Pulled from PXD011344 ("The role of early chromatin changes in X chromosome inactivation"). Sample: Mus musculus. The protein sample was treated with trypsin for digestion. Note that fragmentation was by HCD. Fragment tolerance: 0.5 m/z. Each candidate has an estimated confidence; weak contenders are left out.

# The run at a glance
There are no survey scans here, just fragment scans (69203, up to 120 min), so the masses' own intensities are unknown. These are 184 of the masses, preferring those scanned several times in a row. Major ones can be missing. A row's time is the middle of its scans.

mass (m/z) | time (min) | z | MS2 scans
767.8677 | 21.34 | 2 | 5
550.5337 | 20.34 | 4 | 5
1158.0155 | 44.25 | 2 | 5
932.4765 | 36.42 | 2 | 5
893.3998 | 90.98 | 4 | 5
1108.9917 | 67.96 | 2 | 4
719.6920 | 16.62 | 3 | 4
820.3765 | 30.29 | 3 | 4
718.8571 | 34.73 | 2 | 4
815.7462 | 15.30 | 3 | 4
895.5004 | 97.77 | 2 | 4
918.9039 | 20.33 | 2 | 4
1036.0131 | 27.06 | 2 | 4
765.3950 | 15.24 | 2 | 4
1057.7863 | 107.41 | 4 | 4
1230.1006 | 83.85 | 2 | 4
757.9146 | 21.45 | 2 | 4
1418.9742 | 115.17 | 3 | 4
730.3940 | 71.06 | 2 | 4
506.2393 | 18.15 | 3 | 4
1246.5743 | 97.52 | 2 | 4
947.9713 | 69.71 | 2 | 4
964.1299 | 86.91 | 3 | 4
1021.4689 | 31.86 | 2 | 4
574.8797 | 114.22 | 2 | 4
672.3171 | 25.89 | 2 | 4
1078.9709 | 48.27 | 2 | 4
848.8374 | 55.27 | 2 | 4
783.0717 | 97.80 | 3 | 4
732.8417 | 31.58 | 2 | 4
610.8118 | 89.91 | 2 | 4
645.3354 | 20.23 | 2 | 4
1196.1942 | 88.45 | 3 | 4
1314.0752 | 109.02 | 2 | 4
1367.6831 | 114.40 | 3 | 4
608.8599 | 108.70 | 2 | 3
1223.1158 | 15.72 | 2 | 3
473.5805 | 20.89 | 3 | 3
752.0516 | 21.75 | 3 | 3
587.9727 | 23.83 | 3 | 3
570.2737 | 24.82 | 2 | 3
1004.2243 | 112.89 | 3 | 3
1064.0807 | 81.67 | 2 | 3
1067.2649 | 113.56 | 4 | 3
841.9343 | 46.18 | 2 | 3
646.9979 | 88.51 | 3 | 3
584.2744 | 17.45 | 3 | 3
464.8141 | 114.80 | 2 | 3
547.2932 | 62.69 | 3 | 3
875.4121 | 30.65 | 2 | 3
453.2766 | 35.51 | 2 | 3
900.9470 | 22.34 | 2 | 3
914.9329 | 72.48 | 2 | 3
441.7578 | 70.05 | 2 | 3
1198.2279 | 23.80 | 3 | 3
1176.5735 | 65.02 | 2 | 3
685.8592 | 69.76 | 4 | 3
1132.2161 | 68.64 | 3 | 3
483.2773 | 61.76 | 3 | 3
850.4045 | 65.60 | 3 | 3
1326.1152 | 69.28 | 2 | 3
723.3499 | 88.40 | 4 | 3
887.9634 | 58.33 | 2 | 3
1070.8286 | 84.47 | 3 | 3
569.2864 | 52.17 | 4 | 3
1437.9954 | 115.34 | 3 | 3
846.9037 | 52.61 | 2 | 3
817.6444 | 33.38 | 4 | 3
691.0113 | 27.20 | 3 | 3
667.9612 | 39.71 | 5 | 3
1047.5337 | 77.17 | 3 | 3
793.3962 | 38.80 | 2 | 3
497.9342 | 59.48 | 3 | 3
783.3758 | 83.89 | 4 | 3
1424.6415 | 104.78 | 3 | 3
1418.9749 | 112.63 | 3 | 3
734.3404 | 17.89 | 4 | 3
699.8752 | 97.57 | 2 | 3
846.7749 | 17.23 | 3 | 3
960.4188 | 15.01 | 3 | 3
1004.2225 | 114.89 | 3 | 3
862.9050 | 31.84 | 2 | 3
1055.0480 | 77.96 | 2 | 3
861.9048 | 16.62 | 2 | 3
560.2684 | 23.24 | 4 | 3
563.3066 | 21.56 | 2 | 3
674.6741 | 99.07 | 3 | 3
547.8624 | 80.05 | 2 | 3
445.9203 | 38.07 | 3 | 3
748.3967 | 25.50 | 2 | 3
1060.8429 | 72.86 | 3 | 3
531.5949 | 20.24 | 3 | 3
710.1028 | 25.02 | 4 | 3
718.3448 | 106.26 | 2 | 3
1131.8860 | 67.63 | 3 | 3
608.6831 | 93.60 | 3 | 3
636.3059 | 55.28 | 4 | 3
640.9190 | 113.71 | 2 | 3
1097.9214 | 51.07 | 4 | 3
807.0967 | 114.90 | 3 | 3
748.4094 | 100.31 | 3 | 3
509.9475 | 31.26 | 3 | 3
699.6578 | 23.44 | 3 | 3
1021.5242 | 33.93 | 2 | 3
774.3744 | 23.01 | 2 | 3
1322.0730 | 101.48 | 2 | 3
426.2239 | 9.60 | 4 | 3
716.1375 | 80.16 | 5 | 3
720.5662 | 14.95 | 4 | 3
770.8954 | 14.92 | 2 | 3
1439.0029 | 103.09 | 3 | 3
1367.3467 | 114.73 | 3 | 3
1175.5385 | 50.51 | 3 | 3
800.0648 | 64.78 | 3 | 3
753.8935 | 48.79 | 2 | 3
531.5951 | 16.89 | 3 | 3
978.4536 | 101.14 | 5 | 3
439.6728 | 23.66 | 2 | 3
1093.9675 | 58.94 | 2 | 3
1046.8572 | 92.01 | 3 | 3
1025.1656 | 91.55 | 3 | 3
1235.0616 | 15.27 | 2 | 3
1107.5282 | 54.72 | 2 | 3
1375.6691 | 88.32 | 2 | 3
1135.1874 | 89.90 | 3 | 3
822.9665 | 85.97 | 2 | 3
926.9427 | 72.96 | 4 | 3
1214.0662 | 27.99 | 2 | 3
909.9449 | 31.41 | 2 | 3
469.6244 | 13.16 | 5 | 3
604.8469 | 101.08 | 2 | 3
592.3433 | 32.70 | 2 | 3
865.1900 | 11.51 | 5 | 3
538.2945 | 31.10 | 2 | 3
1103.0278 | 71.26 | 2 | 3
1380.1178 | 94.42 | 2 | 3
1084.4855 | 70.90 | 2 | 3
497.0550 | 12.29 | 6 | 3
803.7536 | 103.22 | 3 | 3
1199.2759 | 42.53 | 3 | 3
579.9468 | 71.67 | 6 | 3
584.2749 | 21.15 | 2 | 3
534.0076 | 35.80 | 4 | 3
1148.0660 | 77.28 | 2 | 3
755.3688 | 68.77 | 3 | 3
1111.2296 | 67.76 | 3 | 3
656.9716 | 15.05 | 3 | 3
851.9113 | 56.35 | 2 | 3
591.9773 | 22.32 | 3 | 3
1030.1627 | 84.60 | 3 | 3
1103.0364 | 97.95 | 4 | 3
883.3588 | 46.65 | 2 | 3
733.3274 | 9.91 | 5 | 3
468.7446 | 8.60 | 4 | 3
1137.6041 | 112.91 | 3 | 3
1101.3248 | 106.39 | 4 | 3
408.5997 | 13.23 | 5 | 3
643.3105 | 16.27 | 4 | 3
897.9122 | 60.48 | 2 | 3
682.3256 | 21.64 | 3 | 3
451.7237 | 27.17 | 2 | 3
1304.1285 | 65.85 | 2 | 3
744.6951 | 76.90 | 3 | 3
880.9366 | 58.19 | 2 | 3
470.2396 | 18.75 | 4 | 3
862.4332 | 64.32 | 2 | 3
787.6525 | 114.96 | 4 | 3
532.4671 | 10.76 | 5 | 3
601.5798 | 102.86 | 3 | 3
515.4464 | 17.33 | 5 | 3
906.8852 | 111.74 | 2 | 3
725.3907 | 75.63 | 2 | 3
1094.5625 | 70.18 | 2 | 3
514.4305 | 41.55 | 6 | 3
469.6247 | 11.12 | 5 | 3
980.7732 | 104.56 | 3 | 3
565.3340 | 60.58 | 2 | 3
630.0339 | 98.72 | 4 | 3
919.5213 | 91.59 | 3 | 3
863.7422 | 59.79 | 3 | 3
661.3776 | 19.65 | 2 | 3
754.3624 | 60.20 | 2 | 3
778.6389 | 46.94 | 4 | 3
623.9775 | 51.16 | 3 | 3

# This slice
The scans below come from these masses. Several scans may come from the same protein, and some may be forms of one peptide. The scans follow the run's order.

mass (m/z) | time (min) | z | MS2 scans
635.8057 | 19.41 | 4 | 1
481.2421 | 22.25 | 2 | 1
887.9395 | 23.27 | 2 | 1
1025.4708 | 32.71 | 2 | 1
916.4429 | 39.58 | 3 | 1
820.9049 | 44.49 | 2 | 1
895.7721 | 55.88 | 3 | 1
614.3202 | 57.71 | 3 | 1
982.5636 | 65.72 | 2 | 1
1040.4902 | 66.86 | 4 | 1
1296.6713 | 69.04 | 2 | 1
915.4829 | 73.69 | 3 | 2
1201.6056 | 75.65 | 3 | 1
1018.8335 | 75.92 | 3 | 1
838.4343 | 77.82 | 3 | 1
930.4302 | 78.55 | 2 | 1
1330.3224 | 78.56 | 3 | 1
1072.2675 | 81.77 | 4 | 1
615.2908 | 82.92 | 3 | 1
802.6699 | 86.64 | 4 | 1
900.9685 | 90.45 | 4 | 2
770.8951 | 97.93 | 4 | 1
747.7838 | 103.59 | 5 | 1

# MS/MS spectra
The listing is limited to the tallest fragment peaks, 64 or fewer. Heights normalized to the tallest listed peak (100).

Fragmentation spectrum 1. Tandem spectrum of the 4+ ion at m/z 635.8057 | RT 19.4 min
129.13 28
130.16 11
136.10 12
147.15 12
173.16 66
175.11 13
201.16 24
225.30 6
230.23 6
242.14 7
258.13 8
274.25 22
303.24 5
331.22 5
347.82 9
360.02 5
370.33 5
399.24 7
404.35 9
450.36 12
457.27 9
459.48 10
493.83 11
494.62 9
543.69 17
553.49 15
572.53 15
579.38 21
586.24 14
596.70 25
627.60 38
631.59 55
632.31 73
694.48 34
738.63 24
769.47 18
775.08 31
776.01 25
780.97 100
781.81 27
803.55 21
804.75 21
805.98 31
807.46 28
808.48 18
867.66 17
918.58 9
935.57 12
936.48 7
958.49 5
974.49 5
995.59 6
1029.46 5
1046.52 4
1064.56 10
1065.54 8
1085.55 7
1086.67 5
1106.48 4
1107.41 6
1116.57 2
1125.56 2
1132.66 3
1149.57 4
Rank 1: TVQEREKDASTCQEQLDEFRK, probability 99%
From: Microtubule-actin cross-linking factor 1, isoforms 1/2/3/4 (Macf1, Q9QXZ0)
Labelled peaks: {"147.15": "y1", "303.24": "y2", "450.36": "y3", "579.38": "y4", "694.48": "y5", "347.82": "y5 2+", "807.46": "y6", "404.35": "y6 2+", "935.57": "y7", "1064.56": "y8", "1106.48": "y18 2+", "780.97": "y19 3+", "201.16": "b2", "493.83": "b8 2+", "803.55": "b14 2+", "867.66": "b15 2+", "129.13": "y1-H2O", "918.58": "y7-NH3", "173.16": "a2", "958.49": "a8", "631.59": "precursor-H2O 4+", "808.48": "y6 iso1", "936.48": "y7 iso1", "1065.54": "y8 iso1"}

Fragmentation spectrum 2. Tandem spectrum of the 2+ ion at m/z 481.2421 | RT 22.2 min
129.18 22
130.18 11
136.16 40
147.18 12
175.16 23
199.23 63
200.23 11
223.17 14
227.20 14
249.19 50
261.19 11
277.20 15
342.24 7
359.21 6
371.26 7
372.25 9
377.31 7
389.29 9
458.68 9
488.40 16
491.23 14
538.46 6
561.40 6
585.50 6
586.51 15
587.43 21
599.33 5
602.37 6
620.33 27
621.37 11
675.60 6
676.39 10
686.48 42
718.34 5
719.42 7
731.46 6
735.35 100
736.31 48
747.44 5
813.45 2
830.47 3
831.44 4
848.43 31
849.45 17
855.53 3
Rank 1: LLDENMAR, probability 99%
From: Microtubule-actin cross-linking factor 1, isoforms 1/2/3/4 (Macf1, Q9QXZ0)
Labelled peaks: {"175.16": "y1", "377.31": "y3", "491.23": "y4", "620.33": "y5", "735.35": "y6", "848.43": "y7", "227.20": "b2", "342.24": "b3", "585.50": "b5", "602.37": "y5-H2O", "718.34": "y6-NH3", "830.47": "y7-H2O", "831.44": "y7-NH3", "199.23": "a2", "621.37": "y5 iso1", "736.31": "y6 iso1", "849.45": "y7 iso1"}

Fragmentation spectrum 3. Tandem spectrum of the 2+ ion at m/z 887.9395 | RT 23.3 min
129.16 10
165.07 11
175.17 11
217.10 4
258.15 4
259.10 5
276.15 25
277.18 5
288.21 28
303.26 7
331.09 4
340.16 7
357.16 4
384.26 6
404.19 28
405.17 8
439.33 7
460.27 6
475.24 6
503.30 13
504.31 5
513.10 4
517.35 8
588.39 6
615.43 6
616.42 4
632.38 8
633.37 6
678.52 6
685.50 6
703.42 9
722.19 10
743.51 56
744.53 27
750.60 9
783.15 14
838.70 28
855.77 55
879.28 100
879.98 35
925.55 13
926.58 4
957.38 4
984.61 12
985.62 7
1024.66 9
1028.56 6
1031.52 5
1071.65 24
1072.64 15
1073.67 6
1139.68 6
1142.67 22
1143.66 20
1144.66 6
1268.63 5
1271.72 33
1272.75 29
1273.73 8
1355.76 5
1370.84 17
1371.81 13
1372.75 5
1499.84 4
Rank 1: QGSFSEDVISHKGDLR, probability 99%
From: Microtubule-actin cross-linking factor 1, isoforms 1/2/3/4 (Macf1, Q9QXZ0)
Labelled peaks: {"175.17": "y1", "288.21": "y2", "460.27": "y4", "588.39": "y5", "925.55": "y8", "1024.66": "y9", "513.10": "y9 2+", "1139.68": "y10", "1268.63": "y11", "879.28": "precursor-H2O 2+", "926.58": "y8 iso1"}

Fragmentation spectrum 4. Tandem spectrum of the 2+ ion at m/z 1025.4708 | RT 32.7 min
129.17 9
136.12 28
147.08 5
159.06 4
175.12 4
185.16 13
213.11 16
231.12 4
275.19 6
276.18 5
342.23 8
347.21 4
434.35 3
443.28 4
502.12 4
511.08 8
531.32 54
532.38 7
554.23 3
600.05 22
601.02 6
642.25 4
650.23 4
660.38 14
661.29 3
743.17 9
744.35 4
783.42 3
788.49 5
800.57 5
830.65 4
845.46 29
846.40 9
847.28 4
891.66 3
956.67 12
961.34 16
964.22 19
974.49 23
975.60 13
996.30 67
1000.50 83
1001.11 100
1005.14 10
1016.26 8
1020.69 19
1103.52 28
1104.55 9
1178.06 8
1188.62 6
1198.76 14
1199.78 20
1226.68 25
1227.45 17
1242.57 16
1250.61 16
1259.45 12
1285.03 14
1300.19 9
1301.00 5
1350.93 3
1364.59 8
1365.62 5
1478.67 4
Rank 1: VLETENNFEEGQEPSATR, probability 99%
From: Microtubule-actin cross-linking factor 1, isoforms 1/2/3/4 (Macf1, Q9QXZ0)
Labelled peaks: {"175.12": "y1", "276.18": "y2", "347.21": "y3", "434.35": "y4", "531.32": "y5", "660.38": "y6", "788.49": "y7", "845.46": "y8", "974.49": "y9", "1103.52": "y10", "1250.61": "y11", "1364.59": "y12", "1478.67": "y13", "213.11": "b2", "342.23": "b3", "443.28": "b4", "800.57": "b7", "554.23": "b5-H2O", "783.42": "b7-NH3", "1188.62": "b10-NH3", "185.16": "a2", "1016.26": "precursor-H2O 2+", "532.38": "y5 iso1", "661.29": "y6 iso1", "846.40": "y8 iso1", "975.60": "y9 iso1", "1104.55": "y10 iso1", "1365.62": "y12 iso1"}

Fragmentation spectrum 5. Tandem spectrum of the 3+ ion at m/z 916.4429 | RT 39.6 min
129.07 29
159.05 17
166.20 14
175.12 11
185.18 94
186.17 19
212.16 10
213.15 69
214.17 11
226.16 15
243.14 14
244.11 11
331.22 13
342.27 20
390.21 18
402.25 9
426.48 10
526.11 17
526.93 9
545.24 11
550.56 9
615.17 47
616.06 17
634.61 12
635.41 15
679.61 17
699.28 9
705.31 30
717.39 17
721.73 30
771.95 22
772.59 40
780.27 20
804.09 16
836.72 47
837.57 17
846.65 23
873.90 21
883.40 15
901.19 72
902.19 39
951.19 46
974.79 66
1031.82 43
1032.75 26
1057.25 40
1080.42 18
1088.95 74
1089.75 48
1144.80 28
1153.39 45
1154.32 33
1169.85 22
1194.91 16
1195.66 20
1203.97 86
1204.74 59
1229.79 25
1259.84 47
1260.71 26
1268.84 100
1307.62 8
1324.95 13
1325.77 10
Rank 1: VLETENNFEEGQEPSATRNLVNEK, probability 99%
From: Microtubule-actin cross-linking factor 1, isoforms 1/2/3/4 (Macf1, Q9QXZ0)
Labelled peaks: {"390.21": "y3", "615.17": "y11 2+", "679.61": "y12 2+", "771.95": "y14 2+", "836.72": "y15 2+", "901.19": "y16 2+", "974.79": "y17 2+", "1031.82": "y18 2+", "1088.95": "y19 2+", "1153.39": "y20 2+", "1203.97": "y21 2+", "1324.95": "y23 2+", "213.15": "b2", "342.27": "b3", "129.07": "y1-H2O", "699.28": "y6-NH3", "185.18": "a2"}

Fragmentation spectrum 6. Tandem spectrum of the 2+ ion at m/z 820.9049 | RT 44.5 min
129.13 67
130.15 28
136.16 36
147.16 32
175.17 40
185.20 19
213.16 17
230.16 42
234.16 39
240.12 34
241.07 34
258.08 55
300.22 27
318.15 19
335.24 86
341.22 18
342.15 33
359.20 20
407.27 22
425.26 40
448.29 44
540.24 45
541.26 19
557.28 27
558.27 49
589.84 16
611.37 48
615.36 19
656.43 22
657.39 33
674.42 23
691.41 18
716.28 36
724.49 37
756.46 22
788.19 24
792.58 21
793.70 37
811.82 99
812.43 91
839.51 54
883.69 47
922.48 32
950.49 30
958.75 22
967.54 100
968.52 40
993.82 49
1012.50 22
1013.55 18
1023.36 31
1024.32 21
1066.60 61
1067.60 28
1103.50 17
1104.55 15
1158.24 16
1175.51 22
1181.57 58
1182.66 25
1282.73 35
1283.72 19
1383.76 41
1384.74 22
Rank 1: QETTDVQDLYITSK, probability 99%
From: Microtubule-actin cross-linking factor 1, isoforms 1/2/3/4 (Macf1, Q9QXZ0)
Labelled peaks: {"147.16": "y1", "234.16": "y2", "335.24": "y3", "448.29": "y4", "611.37": "y5", "724.49": "y6", "839.51": "y7", "967.54": "y8", "1066.60": "y9", "1181.57": "y10", "1282.73": "y11", "1383.76": "y12", "258.08": "b2", "359.20": "b3", "674.42": "b6", "129.13": "y1-H2O", "318.15": "y3-NH3", "240.12": "b2-H2O", "341.22": "b3-H2O", "342.15": "b3-NH3", "557.28": "b5-H2O", "558.27": "b5-NH3", "656.43": "b6-H2O", "657.39": "b6-NH3", "1012.50": "b9-H2O", "1175.51": "b10-H2O", "230.16": "a2", "811.82": "precursor-H2O 2+", "136.16": "imm Y", "968.52": "y8 iso1", "1067.60": "y9 iso1", "1182.66": "y10 iso1", "1283.72": "y11 iso1", "1384.74": "y12 iso1"}

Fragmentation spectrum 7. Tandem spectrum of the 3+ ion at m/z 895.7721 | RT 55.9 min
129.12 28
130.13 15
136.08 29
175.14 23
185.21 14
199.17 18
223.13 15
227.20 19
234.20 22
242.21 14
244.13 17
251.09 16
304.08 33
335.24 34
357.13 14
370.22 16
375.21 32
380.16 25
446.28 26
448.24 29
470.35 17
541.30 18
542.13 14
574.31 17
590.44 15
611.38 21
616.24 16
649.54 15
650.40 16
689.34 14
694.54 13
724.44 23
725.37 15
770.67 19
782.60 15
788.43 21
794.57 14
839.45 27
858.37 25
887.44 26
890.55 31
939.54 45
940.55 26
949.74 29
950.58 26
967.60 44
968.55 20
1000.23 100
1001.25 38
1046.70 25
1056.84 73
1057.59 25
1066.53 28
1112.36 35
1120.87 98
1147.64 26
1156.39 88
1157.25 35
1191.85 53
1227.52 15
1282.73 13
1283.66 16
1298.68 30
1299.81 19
Compared with scan 6, this peptide measures about 1044.50 Da heavier. Recurring here: that scan's y3, y4, y5, y6, y7, y8, y9 and y11.
Rank 1: GDMAAQITTRQETTDVQDLYITSK, probability 99%
From: Microtubule-actin cross-linking factor 1, isoforms 1/2/3/4 (Macf1, Q9QXZ0)
Labelled peaks: {"234.20": "y2", "335.24": "y3", "448.24": "y4", "611.38": "y5", "724.44": "y6", "839.45": "y7", "967.60": "y8", "1066.53": "y9", "1282.73": "y11", "949.74": "y16 2+", "1000.23": "y17 2+", "1056.84": "y18 2+", "1120.87": "y19 2+", "1156.39": "y20 2+", "1191.85": "y21 2+", "304.08": "b3", "375.21": "b4", "446.28": "b5", "574.31": "b6", "788.43": "b8", "129.12": "y1-H2O", "357.13": "b4-H2O", "136.08": "imm Y", "968.55": "y8 iso1"}

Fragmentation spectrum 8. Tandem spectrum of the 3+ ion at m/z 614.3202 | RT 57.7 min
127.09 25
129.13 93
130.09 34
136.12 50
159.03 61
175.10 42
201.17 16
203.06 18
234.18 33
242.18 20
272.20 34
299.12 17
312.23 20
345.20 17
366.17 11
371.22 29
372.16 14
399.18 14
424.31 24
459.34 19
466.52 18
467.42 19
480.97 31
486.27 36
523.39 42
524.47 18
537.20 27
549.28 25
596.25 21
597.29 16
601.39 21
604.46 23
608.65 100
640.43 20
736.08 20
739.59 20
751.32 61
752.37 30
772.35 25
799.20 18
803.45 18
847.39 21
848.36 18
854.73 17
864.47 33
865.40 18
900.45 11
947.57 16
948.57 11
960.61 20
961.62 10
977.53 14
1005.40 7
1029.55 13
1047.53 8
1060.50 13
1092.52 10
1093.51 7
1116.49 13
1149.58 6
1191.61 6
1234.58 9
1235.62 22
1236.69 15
Rank 1: QIEHLKDLISDWESK, probability 98%
From: Microtubule-actin cross-linking factor 1, isoforms 1/2/3/4 (Macf1, Q9QXZ0)
Labelled peaks: {"234.18": "y2", "549.28": "y4", "751.32": "y6", "1092.52": "y9", "736.08": "y12 2+", "242.18": "b2", "371.22": "b3", "129.13": "y1-H2O", "345.20": "y3-H2O", "1149.58": "a10", "864.47": "y7 or b7", "977.53": "y8 or b8", "608.65": "precursor-H2O 3+", "159.03": "imm W", "752.37": "y6 iso1", "1093.51": "y9 iso1"}

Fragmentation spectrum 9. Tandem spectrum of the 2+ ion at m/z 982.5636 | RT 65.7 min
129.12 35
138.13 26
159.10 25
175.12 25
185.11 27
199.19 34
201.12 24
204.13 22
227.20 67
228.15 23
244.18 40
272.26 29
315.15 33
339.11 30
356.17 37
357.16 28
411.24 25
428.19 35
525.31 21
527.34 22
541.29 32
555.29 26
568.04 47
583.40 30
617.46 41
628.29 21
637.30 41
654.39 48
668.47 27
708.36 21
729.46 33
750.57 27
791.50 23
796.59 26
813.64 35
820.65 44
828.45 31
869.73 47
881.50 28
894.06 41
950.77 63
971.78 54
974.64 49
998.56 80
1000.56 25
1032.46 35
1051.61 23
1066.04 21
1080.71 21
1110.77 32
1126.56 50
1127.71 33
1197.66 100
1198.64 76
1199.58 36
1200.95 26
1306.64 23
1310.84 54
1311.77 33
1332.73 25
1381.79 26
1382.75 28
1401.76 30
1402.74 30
Rank 1: LLLNEAIAQGLVSSHTAVK, probability 99%
From: Microtubule-actin cross-linking factor 1, isoforms 1/2/3/4 (Macf1, Q9QXZ0)
Labelled peaks: {"555.29": "y5", "729.46": "y7", "828.45": "y8", "998.56": "y10", "1126.56": "y11", "1197.66": "y12", "1310.84": "y13", "1381.79": "y14", "869.73": "y17 2+", "227.20": "b2", "583.40": "b5", "654.39": "b6", "129.12": "y1-H2O", "750.57": "b7-NH3", "199.19": "a2", "1127.71": "y11 iso1", "1198.64": "y12 iso1", "1311.77": "y13 iso1", "1382.75": "y14 iso1"}

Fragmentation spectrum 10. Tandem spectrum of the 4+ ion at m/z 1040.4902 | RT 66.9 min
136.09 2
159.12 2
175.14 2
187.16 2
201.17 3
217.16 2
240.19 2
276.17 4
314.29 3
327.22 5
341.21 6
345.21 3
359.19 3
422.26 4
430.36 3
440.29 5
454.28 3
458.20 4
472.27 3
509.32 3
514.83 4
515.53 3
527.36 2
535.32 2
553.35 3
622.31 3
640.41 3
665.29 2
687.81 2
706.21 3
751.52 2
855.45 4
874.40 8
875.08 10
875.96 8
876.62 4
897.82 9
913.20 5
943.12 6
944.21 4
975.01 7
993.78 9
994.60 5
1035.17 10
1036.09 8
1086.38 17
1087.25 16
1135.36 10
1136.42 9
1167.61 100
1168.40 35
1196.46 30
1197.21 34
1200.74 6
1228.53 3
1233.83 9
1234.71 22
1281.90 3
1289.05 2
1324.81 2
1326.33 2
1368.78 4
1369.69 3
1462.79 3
Rank 1: VSASILSPFGFEGESSYQVSVTHPCSESCDLKPREETR, probability 99%
From: Microtubule-actin cross-linking factor 1, isoforms 1/2/3/4 (Macf1, Q9QXZ0)
Labelled peaks: {"175.14": "y1", "276.17": "y2", "514.83": "y8 2+", "1326.33": "y23 2+", "1234.71": "y33 3+", "187.16": "b2", "345.21": "b4", "993.78": "b19 2+", "1086.38": "b21 2+", "1035.17": "y18-H2O 2+", "240.19": "b3-H2O", "327.22": "b4-H2O", "440.29": "b5-H2O", "553.35": "b6-H2O", "640.41": "b7-H2O", "1196.46": "b23-H2O 2+", "159.12": "a2", "874.40": "a9", "136.09": "imm Y"}

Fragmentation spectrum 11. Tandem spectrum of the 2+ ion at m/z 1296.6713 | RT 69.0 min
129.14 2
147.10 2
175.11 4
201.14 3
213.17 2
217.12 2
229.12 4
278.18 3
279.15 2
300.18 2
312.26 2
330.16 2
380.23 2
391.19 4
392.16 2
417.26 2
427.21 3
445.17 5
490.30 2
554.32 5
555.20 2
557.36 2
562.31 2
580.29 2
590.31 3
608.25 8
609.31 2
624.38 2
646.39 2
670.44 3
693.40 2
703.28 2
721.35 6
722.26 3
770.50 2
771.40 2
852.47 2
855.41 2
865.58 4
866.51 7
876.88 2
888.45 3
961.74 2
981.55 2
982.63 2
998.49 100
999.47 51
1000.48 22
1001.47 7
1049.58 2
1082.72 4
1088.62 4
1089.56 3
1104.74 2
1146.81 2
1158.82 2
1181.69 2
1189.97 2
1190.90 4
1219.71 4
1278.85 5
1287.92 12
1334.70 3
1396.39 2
Rank 1: VLSEQLSQQTELFAEIERNQTK isolated at M+1, probability 90%
From: Microtubule-actin cross-linking factor 1, isoforms 1/2/3/4 (Macf1, Q9QXZ0)
Labelled peaks: {"147.10": "y1", "490.30": "y4", "646.39": "y5", "888.45": "y7", "1088.62": "y9", "961.74": "y16 2+", "213.17": "b2", "557.36": "b5", "670.44": "b6", "129.14": "y1-H2O", "1089.56": "y9 iso1"}

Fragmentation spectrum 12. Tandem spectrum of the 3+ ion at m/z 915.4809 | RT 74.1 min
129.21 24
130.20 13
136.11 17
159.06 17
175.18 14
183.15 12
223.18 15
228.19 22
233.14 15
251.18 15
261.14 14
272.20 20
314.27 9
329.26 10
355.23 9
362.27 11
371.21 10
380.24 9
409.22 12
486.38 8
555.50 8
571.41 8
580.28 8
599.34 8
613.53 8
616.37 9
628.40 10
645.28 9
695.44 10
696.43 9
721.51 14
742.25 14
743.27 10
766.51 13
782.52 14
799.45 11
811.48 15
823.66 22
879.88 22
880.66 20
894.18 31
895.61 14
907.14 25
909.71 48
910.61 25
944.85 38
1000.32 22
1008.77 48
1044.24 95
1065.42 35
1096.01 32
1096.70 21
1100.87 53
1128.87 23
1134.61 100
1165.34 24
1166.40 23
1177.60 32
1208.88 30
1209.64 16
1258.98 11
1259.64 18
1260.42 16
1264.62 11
Rank 1: LNTSEALQELYTGTISQISSAKHPR, probability 99%
From: Microtubule-actin cross-linking factor 1, isoforms 1/2/3/4 (Macf1, Q9QXZ0)
Labelled peaks: {"175.18": "y1", "272.20": "y2", "409.22": "y3", "695.44": "y6", "782.52": "y7", "895.61": "y8", "742.25": "y14 2+", "823.66": "y15 2+", "879.88": "y16 2+", "944.85": "y17 2+", "1008.77": "y18 2+", "1065.42": "y19 2+", "1100.87": "y20 2+", "1165.34": "y21 2+", "1208.88": "y22 2+", "1259.64": "y23 2+", "228.19": "b2", "329.26": "b3", "616.37": "b6", "599.34": "b6-NH3", "909.71": "precursor-H2O 3+", "136.11": "imm Y"}

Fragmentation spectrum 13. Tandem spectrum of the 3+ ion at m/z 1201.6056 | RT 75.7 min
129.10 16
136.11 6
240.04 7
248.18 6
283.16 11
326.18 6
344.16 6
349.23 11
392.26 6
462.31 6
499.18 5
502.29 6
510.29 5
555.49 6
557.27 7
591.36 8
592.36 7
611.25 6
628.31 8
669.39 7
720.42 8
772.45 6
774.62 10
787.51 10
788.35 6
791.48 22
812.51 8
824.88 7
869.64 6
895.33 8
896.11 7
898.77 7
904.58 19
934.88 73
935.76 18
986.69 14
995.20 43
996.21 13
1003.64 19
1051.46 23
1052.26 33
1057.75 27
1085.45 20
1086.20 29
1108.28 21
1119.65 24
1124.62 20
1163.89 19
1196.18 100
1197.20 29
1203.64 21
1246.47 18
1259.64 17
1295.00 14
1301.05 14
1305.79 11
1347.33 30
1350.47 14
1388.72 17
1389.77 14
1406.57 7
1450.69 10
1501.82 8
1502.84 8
Rank 1: NTQGTTTSSHTSASADIEKAILEQQVLAEELTTK, probability 99%
From: Microtubule-actin cross-linking factor 1, isoforms 1/2/3/4 (Macf1, Q9QXZ0)
Labelled peaks: {"248.18": "y2", "349.23": "y3", "462.31": "y4", "591.36": "y5", "720.42": "y6", "904.58": "y8", "1003.64": "y9", "1259.64": "y11", "1388.72": "y12", "1501.82": "y13", "1086.20": "y19 2+", "1295.00": "y24 2+", "1450.69": "y27 2+", "344.16": "b3", "502.29": "b5", "1203.64": "b12", "774.62": "b16 2+", "895.33": "b18 2+", "995.20": "b20 2+", "1051.46": "b21 2+", "1108.28": "b22 2+", "1301.05": "b25 2+", "1350.47": "b26 2+", "1119.65": "b32 3+", "129.10": "y1-H2O", "326.18": "b3-H2O", "791.48": "y7 or b8", "1163.89": "y33 3+ or b23-H2O 2+", "1389.77": "y12 iso1", "1502.84": "y13 iso1"}

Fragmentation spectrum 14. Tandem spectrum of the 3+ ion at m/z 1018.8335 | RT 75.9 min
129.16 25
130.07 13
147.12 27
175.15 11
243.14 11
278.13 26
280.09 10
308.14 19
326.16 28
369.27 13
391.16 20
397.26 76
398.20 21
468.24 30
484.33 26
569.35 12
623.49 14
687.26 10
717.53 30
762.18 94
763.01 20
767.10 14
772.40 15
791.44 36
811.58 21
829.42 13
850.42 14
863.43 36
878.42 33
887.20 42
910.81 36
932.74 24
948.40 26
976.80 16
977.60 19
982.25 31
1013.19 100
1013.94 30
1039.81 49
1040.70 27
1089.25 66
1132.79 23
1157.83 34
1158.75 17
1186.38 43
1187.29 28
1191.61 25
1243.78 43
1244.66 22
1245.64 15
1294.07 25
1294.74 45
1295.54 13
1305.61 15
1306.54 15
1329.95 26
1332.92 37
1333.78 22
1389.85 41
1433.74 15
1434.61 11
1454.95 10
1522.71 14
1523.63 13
Rank 1: (pyro)-QTLAATDGHVDVNQVPETLDRQYELMK, probability 99%
From: Microtubule-actin cross-linking factor 1, isoforms 1/2/3/4 (Macf1, Q9QXZ0)
Labelled peaks: {"147.12": "y1", "278.13": "y2", "391.16": "y3", "484.33": "y7 2+", "1522.71": "y12", "762.18": "y12 2+", "811.58": "y13 2+", "932.74": "y15 2+", "982.25": "y16 2+", "1039.81": "y17 2+", "1089.25": "y18 2+", "1157.83": "y19 2+", "772.40": "y19 3+", "1186.38": "y20 2+", "1243.78": "y21 2+", "829.42": "y21 3+", "1294.07": "y22 2+", "863.43": "y22 3+", "1329.95": "y23 2+", "887.20": "y23 3+", "910.81": "y24 3+", "948.40": "y25 3+", "326.16": "b3", "397.26": "b4", "468.24": "b5", "569.35": "b6", "878.42": "b9", "977.60": "b10", "1191.61": "b12", "1305.61": "b13", "1433.74": "b14", "717.53": "b14 2+", "767.10": "b15 2+", "1332.92": "b24 2+", "1454.95": "b26 2+", "129.16": "y1-H2O", "308.14": "b3-H2O", "850.42": "a9", "791.44": "b22 3+ or y20 3+", "1013.19": "precursor-H2O 3+", "398.20": "b4 iso1", "1306.54": "b13 iso1", "1434.61": "b14 iso1", "1523.63": "y12 iso1"}

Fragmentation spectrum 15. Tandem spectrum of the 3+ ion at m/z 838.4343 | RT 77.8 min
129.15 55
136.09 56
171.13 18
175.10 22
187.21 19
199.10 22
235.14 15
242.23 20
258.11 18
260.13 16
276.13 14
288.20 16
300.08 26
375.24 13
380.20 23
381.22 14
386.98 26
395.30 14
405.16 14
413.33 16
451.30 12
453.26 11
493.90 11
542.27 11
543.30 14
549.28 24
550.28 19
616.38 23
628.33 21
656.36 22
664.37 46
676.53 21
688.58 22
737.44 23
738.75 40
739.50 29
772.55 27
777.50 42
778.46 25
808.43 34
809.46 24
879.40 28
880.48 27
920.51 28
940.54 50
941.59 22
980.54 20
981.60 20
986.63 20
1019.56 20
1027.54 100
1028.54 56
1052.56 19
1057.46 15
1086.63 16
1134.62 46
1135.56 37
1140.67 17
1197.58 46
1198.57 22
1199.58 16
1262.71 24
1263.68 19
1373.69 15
Rank 1: LKEATISTLETEGISYLDSSDIK, probability 99%
From: Microtubule-actin cross-linking factor 1, isoforms 1/2/3/4 (Macf1, Q9QXZ0)
Labelled peaks: {"260.13": "y2", "375.24": "y3", "549.28": "y5", "664.37": "y6", "777.50": "y7", "940.54": "y8", "1027.54": "y9", "1140.67": "y10", "1197.58": "y11", "242.23": "b2", "543.30": "b5", "656.36": "b6", "1086.63": "b10", "1373.69": "b13", "129.15": "y1-H2O", "920.51": "y17-H2O 2+", "136.09": "imm Y", "778.46": "y7 iso1", "941.59": "y8 iso1", "1028.54": "y9 iso1", "1198.57": "y11 iso1"}

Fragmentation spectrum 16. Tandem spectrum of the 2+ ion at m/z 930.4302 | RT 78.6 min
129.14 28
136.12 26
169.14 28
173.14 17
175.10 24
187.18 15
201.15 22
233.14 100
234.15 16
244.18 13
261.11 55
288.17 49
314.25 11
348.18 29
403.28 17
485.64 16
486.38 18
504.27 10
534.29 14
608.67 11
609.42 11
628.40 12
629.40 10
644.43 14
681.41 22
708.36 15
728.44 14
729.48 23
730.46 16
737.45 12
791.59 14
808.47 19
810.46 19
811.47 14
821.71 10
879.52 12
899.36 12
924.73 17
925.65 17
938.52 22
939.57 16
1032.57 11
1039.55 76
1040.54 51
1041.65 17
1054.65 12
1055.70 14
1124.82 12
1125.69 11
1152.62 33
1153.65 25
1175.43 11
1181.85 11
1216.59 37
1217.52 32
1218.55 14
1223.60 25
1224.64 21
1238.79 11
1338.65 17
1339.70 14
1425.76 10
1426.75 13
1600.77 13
Rank 1: M(ox)ISSSDAITQEFMDLR, probability 99%
From: Microtubule-actin cross-linking factor 1, isoforms 1/2/3/4 (Macf1, Q9QXZ0)
Labelled peaks: {"175.10": "y1", "288.17": "y2", "403.28": "y3", "534.29": "y4", "681.41": "y5", "810.46": "y6", "938.52": "y7", "1039.55": "y8", "1152.62": "y9", "1223.60": "y10", "1338.65": "y11", "1425.76": "y12", "261.11": "b2", "348.18": "b3", "708.36": "b7", "791.59": "y14-H2O 2+", "504.27": "b5-H2O", "1032.57": "b10-H2O", "233.14": "a2", "939.57": "y7 iso1", "1040.54": "y8 iso1", "1153.65": "y9 iso1", "1224.64": "y10 iso1", "1339.70": "y11 iso1"}

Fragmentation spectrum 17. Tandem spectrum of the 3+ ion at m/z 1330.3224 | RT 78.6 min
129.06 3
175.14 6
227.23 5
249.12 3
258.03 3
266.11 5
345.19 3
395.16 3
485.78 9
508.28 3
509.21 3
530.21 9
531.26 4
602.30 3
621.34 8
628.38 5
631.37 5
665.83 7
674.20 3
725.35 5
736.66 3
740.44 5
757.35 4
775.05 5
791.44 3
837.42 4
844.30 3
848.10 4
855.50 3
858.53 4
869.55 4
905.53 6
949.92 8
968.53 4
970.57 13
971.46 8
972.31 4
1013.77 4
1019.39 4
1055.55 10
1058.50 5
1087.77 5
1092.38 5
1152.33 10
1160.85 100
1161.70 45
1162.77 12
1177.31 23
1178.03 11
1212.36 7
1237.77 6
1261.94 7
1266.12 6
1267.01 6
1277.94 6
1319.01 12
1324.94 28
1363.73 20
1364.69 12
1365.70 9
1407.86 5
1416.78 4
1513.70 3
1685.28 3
Rank 1: HQELLSQQQNFIVATQSVQSFLDQHSHNLTPEER, probability 99%
From: Microtubule-actin cross-linking factor 1, isoforms 1/2/3/4 (Macf1, Q9QXZ0)
Labelled peaks: {"175.14": "y1", "530.21": "y4", "631.37": "y5", "858.53": "y7", "905.53": "y15 2+", "1177.31": "y20 2+", "1319.01": "y23 2+", "1160.85": "y30 3+", "266.11": "b2", "395.16": "b3", "508.28": "b4", "621.34": "b5", "1092.38": "b9", "869.55": "b15 2+", "249.12": "b2-NH3", "531.26": "y4 iso1"}

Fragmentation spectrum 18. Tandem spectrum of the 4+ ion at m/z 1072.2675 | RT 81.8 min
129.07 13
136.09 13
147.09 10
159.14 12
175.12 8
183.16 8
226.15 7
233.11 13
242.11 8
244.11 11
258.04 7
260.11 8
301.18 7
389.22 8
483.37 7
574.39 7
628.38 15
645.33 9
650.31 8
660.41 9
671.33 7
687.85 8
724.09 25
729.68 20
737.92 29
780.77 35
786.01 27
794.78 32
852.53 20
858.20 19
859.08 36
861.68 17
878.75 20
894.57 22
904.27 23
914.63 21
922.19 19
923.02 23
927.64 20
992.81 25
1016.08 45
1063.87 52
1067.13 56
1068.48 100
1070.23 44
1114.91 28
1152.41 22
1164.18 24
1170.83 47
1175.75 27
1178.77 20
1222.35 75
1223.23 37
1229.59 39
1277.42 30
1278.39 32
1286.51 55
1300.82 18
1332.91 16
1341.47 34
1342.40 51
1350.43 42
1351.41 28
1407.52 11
Rank 1: FLQDHKEFENWLQQSENELDSMHKGGSSPEALNSLLK, probability 90%
From: Microtubule-actin cross-linking factor 1, isoforms 1/2/3/4 (Macf1, Q9QXZ0)
Labelled peaks: {"147.09": "y1", "260.11": "y2", "574.39": "y5", "878.75": "y17 2+", "992.81": "y19 2+", "1178.77": "y22 2+", "1222.35": "y23 2+", "1286.51": "y24 2+", "1350.43": "y25 2+", "389.22": "b3", "737.92": "b11 2+", "794.78": "b12 2+", "1152.41": "b18 2+", "129.07": "y1-H2O", "242.11": "y2-H2O", "1300.82": "b21-H2O 2+", "233.11": "a2", "159.14": "imm W"}

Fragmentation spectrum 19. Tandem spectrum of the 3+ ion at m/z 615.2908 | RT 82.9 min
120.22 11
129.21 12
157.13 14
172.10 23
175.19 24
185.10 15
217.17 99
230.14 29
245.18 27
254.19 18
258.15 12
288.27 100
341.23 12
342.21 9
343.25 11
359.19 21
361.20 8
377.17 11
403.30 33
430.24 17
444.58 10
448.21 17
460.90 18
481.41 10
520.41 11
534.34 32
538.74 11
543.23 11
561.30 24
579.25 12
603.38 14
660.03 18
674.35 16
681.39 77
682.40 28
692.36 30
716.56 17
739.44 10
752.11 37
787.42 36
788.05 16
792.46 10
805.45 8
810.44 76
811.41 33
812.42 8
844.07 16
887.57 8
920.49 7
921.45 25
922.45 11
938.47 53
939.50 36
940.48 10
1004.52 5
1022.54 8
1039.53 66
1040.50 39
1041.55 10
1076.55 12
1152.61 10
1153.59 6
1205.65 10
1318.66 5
Against scan 16, the neutral mass is about 16.00 Da lighter. The peaks in common include that scan's y2, y3, y4, y5, y6, y7, y8 and y9. Moved by the same mass: scan 16's b2 to 245.18, b7 to 692.36.
Rank 1: MISSSDAITQEFMDLR, probability 99%
From: Microtubule-actin cross-linking factor 1, isoforms 1/2/3/4 (Macf1, Q9QXZ0)
Labelled peaks: {"175.19": "y1", "288.27": "y2", "403.30": "y3", "534.34": "y4", "681.39": "y5", "341.23": "y5 2+", "810.44": "y6", "938.47": "y7", "1039.53": "y8", "520.41": "y8 2+", "1152.61": "y9", "245.18": "b2", "692.36": "b7", "805.45": "b8", "157.13": "y1-H2O", "792.46": "y6-H2O", "920.49": "y7-H2O", "921.45": "y7-NH3", "1022.54": "y8-NH3", "1205.65": "y10-H2O", "674.35": "b7-H2O", "787.42": "b8-H2O", "217.17": "a2", "603.38": "b6-H2O or y10-H2O 2+", "120.22": "imm F", "682.40": "y5 iso1", "811.41": "y6 iso1", "922.45": "y7-NH3 iso1", "939.50": "y7 iso1", "1040.50": "y8 iso1", "1153.59": "y9 iso1"}

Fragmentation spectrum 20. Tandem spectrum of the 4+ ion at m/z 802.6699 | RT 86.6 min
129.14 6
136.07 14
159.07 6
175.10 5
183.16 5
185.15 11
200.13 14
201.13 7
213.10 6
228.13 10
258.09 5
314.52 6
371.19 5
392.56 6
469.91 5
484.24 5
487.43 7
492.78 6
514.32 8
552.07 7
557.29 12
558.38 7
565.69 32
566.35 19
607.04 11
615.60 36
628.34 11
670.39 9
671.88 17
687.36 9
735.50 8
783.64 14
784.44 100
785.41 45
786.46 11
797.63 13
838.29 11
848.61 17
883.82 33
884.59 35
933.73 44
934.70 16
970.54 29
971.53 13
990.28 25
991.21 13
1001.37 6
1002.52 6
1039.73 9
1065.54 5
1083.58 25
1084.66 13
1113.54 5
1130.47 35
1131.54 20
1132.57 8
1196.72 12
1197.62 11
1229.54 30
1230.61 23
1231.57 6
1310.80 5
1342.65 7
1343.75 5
Rank 1: NLNQHSGSYEVIVAEGEALLLSVPPGEEKK, probability 99%
From: Microtubule-actin cross-linking factor 1, isoforms 1/2/3/4 (Macf1, Q9QXZ0)
Labelled peaks: {"687.36": "y6", "784.44": "y7", "970.54": "y9", "1083.58": "y10", "1196.72": "y11", "848.61": "y16 2+", "883.82": "y17 2+", "933.73": "y18 2+", "990.28": "y19 2+", "1039.73": "y20 2+", "228.13": "b2", "838.29": "b8", "1001.37": "b9", "1130.47": "b10", "565.69": "b10 2+", "1229.54": "b11", "615.60": "b11 2+", "1342.65": "b12", "671.88": "b12 2+", "129.14": "y1-H2O", "670.39": "y6-NH3", "1065.54": "y10-H2O", "1113.54": "b10-NH3", "200.13": "a2", "136.07": "imm Y", "785.41": "y7 iso1", "971.53": "y9 iso1", "1084.66": "y10 iso1", "1131.54": "b10 iso1", "1197.62": "y11 iso1", "1230.61": "b11 iso1", "1343.75": "b12 iso1"}

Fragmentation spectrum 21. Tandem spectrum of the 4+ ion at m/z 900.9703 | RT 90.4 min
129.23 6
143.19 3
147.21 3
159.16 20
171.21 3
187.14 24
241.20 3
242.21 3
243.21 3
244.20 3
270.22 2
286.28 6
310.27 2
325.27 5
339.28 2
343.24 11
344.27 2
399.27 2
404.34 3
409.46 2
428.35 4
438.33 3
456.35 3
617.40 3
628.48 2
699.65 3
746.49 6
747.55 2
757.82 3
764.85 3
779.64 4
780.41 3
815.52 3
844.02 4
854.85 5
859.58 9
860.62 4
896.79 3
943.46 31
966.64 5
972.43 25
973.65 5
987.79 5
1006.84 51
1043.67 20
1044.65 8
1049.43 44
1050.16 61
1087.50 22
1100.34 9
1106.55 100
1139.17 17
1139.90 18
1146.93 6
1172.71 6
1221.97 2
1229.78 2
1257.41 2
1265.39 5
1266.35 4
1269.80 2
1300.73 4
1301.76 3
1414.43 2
Rank 1: SVVGIECSPAESPERELFLKEQEAIIENVGSLK, probability 99%
From: Microtubule-actin cross-linking factor 1, isoforms 1/2/3/4 (Macf1, Q9QXZ0)
Labelled peaks: {"147.21": "y1", "404.34": "y4", "617.40": "y6", "746.49": "y7", "859.58": "y8", "1043.67": "y10", "1172.71": "y11", "1300.73": "y12", "779.64": "y14 2+", "1221.97": "y21 2+", "1265.39": "y22 2+", "1049.43": "y28 3+", "1139.17": "y31 3+", "187.14": "b2", "286.28": "b3", "343.24": "b4", "456.35": "b5", "943.46": "b10", "129.23": "y1-H2O", "242.21": "y2-H2O", "325.27": "b4-H2O", "438.33": "b5-H2O", "159.16": "a2", "428.35": "a5", "747.55": "y7 iso1", "860.62": "y8 iso1", "1044.65": "y10 iso1", "1301.76": "y12 iso1"}

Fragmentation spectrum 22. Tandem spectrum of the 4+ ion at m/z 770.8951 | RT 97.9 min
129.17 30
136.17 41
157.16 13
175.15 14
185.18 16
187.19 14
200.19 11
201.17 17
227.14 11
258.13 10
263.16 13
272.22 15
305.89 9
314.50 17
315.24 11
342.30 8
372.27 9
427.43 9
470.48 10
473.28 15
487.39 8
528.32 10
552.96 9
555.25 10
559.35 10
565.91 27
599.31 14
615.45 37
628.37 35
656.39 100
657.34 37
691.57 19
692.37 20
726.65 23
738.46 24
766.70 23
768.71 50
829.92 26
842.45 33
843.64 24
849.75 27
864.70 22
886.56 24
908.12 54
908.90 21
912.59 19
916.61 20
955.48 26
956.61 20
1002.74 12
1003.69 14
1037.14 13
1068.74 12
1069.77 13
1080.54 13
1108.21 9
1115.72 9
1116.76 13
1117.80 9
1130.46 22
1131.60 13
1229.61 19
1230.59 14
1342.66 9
Rank 1: NLNQHSGSYEVIVAEGEALLLSVPPGEEK isolated at M+1, probability 90%
From: Microtubule-actin cross-linking factor 1, isoforms 1/2/3/4 (Macf1, Q9QXZ0)
Labelled peaks: {"559.35": "y5", "656.39": "y6", "842.45": "y8", "955.48": "y9", "1068.74": "y10", "691.57": "y13 2+", "342.30": "b3", "1130.46": "b10", "565.91": "b10 2+", "1229.61": "b11", "615.45": "b11 2+", "1342.66": "b12", "129.17": "y1-H2O", "258.13": "y2-H2O", "738.46": "y7-NH3", "200.19": "a2", "136.17": "imm Y", "657.34": "y6 iso1", "956.61": "y9 iso1", "1131.60": "b10 iso1", "1230.59": "b11 iso1"}

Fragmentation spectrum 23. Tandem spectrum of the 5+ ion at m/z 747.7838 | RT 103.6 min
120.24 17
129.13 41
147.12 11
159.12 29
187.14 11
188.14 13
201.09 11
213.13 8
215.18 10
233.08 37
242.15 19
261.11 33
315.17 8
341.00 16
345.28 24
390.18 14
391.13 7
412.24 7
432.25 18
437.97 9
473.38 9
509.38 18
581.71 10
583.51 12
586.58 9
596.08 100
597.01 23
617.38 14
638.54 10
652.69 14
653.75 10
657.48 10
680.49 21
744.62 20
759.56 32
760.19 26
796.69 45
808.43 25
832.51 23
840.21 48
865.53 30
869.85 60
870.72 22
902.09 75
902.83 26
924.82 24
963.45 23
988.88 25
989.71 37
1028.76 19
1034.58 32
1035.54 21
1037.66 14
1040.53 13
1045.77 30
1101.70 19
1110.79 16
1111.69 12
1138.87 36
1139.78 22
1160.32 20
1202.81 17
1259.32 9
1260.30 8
Rank 1: MEEVQKEASSVLQWLESKEEVLKAMDATLSPTK, probability 99%
From: Microtubule-actin cross-linking factor 1, isoforms 1/2/3/4 (Macf1, Q9QXZ0)
Labelled peaks: {"147.12": "y1", "345.28": "y3", "432.25": "y4", "832.51": "y8", "963.45": "y9", "1034.58": "y10", "638.54": "y12 2+", "1045.77": "y19 2+", "1138.87": "y20 2+", "759.56": "y20 3+", "1202.81": "y21 2+", "1259.32": "y22 2+", "840.21": "y22 3+", "902.09": "y24 3+", "1040.53": "y28 3+", "261.11": "b2", "390.18": "b3", "617.38": "b5", "437.97": "b7 2+", "473.38": "b8 2+", "129.13": "y1-H2O", "233.08": "a2", "924.82": "y17 2+ or b24 3+", "159.12": "imm W", "1035.54": "y10 iso1"}

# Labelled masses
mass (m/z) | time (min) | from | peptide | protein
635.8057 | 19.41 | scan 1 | TVQEREKDASTCQEQLDEFRK | Macf1
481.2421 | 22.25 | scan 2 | LLDENMAR | Macf1
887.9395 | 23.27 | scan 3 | QGSFSEDVISHKGDLR | Macf1
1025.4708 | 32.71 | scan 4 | VLETENNFEEGQEPSATR | Macf1
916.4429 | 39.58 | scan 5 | VLETENNFEEGQEPSATRNLVNEK | Macf1
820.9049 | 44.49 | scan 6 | QETTDVQDLYITSK | Macf1
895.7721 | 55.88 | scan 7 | GDMAAQITTRQETTDVQDLYITSK | Macf1
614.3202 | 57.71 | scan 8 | QIEHLKDLISDWESK | Macf1
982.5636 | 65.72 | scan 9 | LLLNEAIAQGLVSSHTAVK | Macf1
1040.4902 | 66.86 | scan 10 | VSASILSPFGFEGESSYQVSVTHPCSESCDLKPREETR | Macf1
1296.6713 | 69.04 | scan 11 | VLSEQLSQQTELFAEIERNQTK isolated at M+1 | Macf1
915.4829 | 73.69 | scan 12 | LNTSEALQELYTGTISQISSAKHPR | Macf1
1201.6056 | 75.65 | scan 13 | NTQGTTTSSHTSASADIEKAILEQQVLAEELTTK | Macf1
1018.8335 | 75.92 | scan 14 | (pyro)-QTLAATDGHVDVNQVPETLDRQYELMK | Macf1
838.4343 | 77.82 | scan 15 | LKEATISTLETEGISYLDSSDIK | Macf1
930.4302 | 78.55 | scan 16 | M(ox)ISSSDAITQEFMDLR | Macf1
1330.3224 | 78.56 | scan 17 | HQELLSQQQNFIVATQSVQSFLDQHSHNLTPEER | Macf1
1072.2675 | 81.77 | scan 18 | FLQDHKEFENWLQQSENELDSMHKGGSSPEALNSLLK | Macf1
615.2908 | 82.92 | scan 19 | MISSSDAITQEFMDLR | Macf1
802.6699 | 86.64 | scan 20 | NLNQHSGSYEVIVAEGEALLLSVPPGEEKK | Macf1
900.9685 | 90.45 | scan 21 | SVVGIECSPAESPERELFLKEQEAIIENVGSLK | Macf1
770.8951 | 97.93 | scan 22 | NLNQHSGSYEVIVAEGEALLLSVPPGEEK isolated at M+1 | Macf1
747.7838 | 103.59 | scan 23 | MEEVQKEASSVLQWLESKEEVLKAMDATLSPTK | Macf1

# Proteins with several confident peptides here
- Scans 1, 2, 3, 4, 5, 6, 7, 8, 9, 10, 11, 12, 13, 14, 15, 16, 17, 18, 19, 20, 21, 22 and 23: 22 peptides of Microtubule-actin cross-linking factor 1, isoforms 1/2/3/4 (Macf1, Q9QXZ0). These scans cover residues 1311-1332, 1374-1389, 1444-1477, 2018-2042, 2070-2102, 2296-2314, 2702-2709, 2841-2878, 3100-3123, 3155-3177, 3749-3775, 3778-3811, 3849-3885, 3887-3902, 3911-3934, 4276-4296, 4327-4341, 4429-4461 and 4806-4835 of its 7354 residues.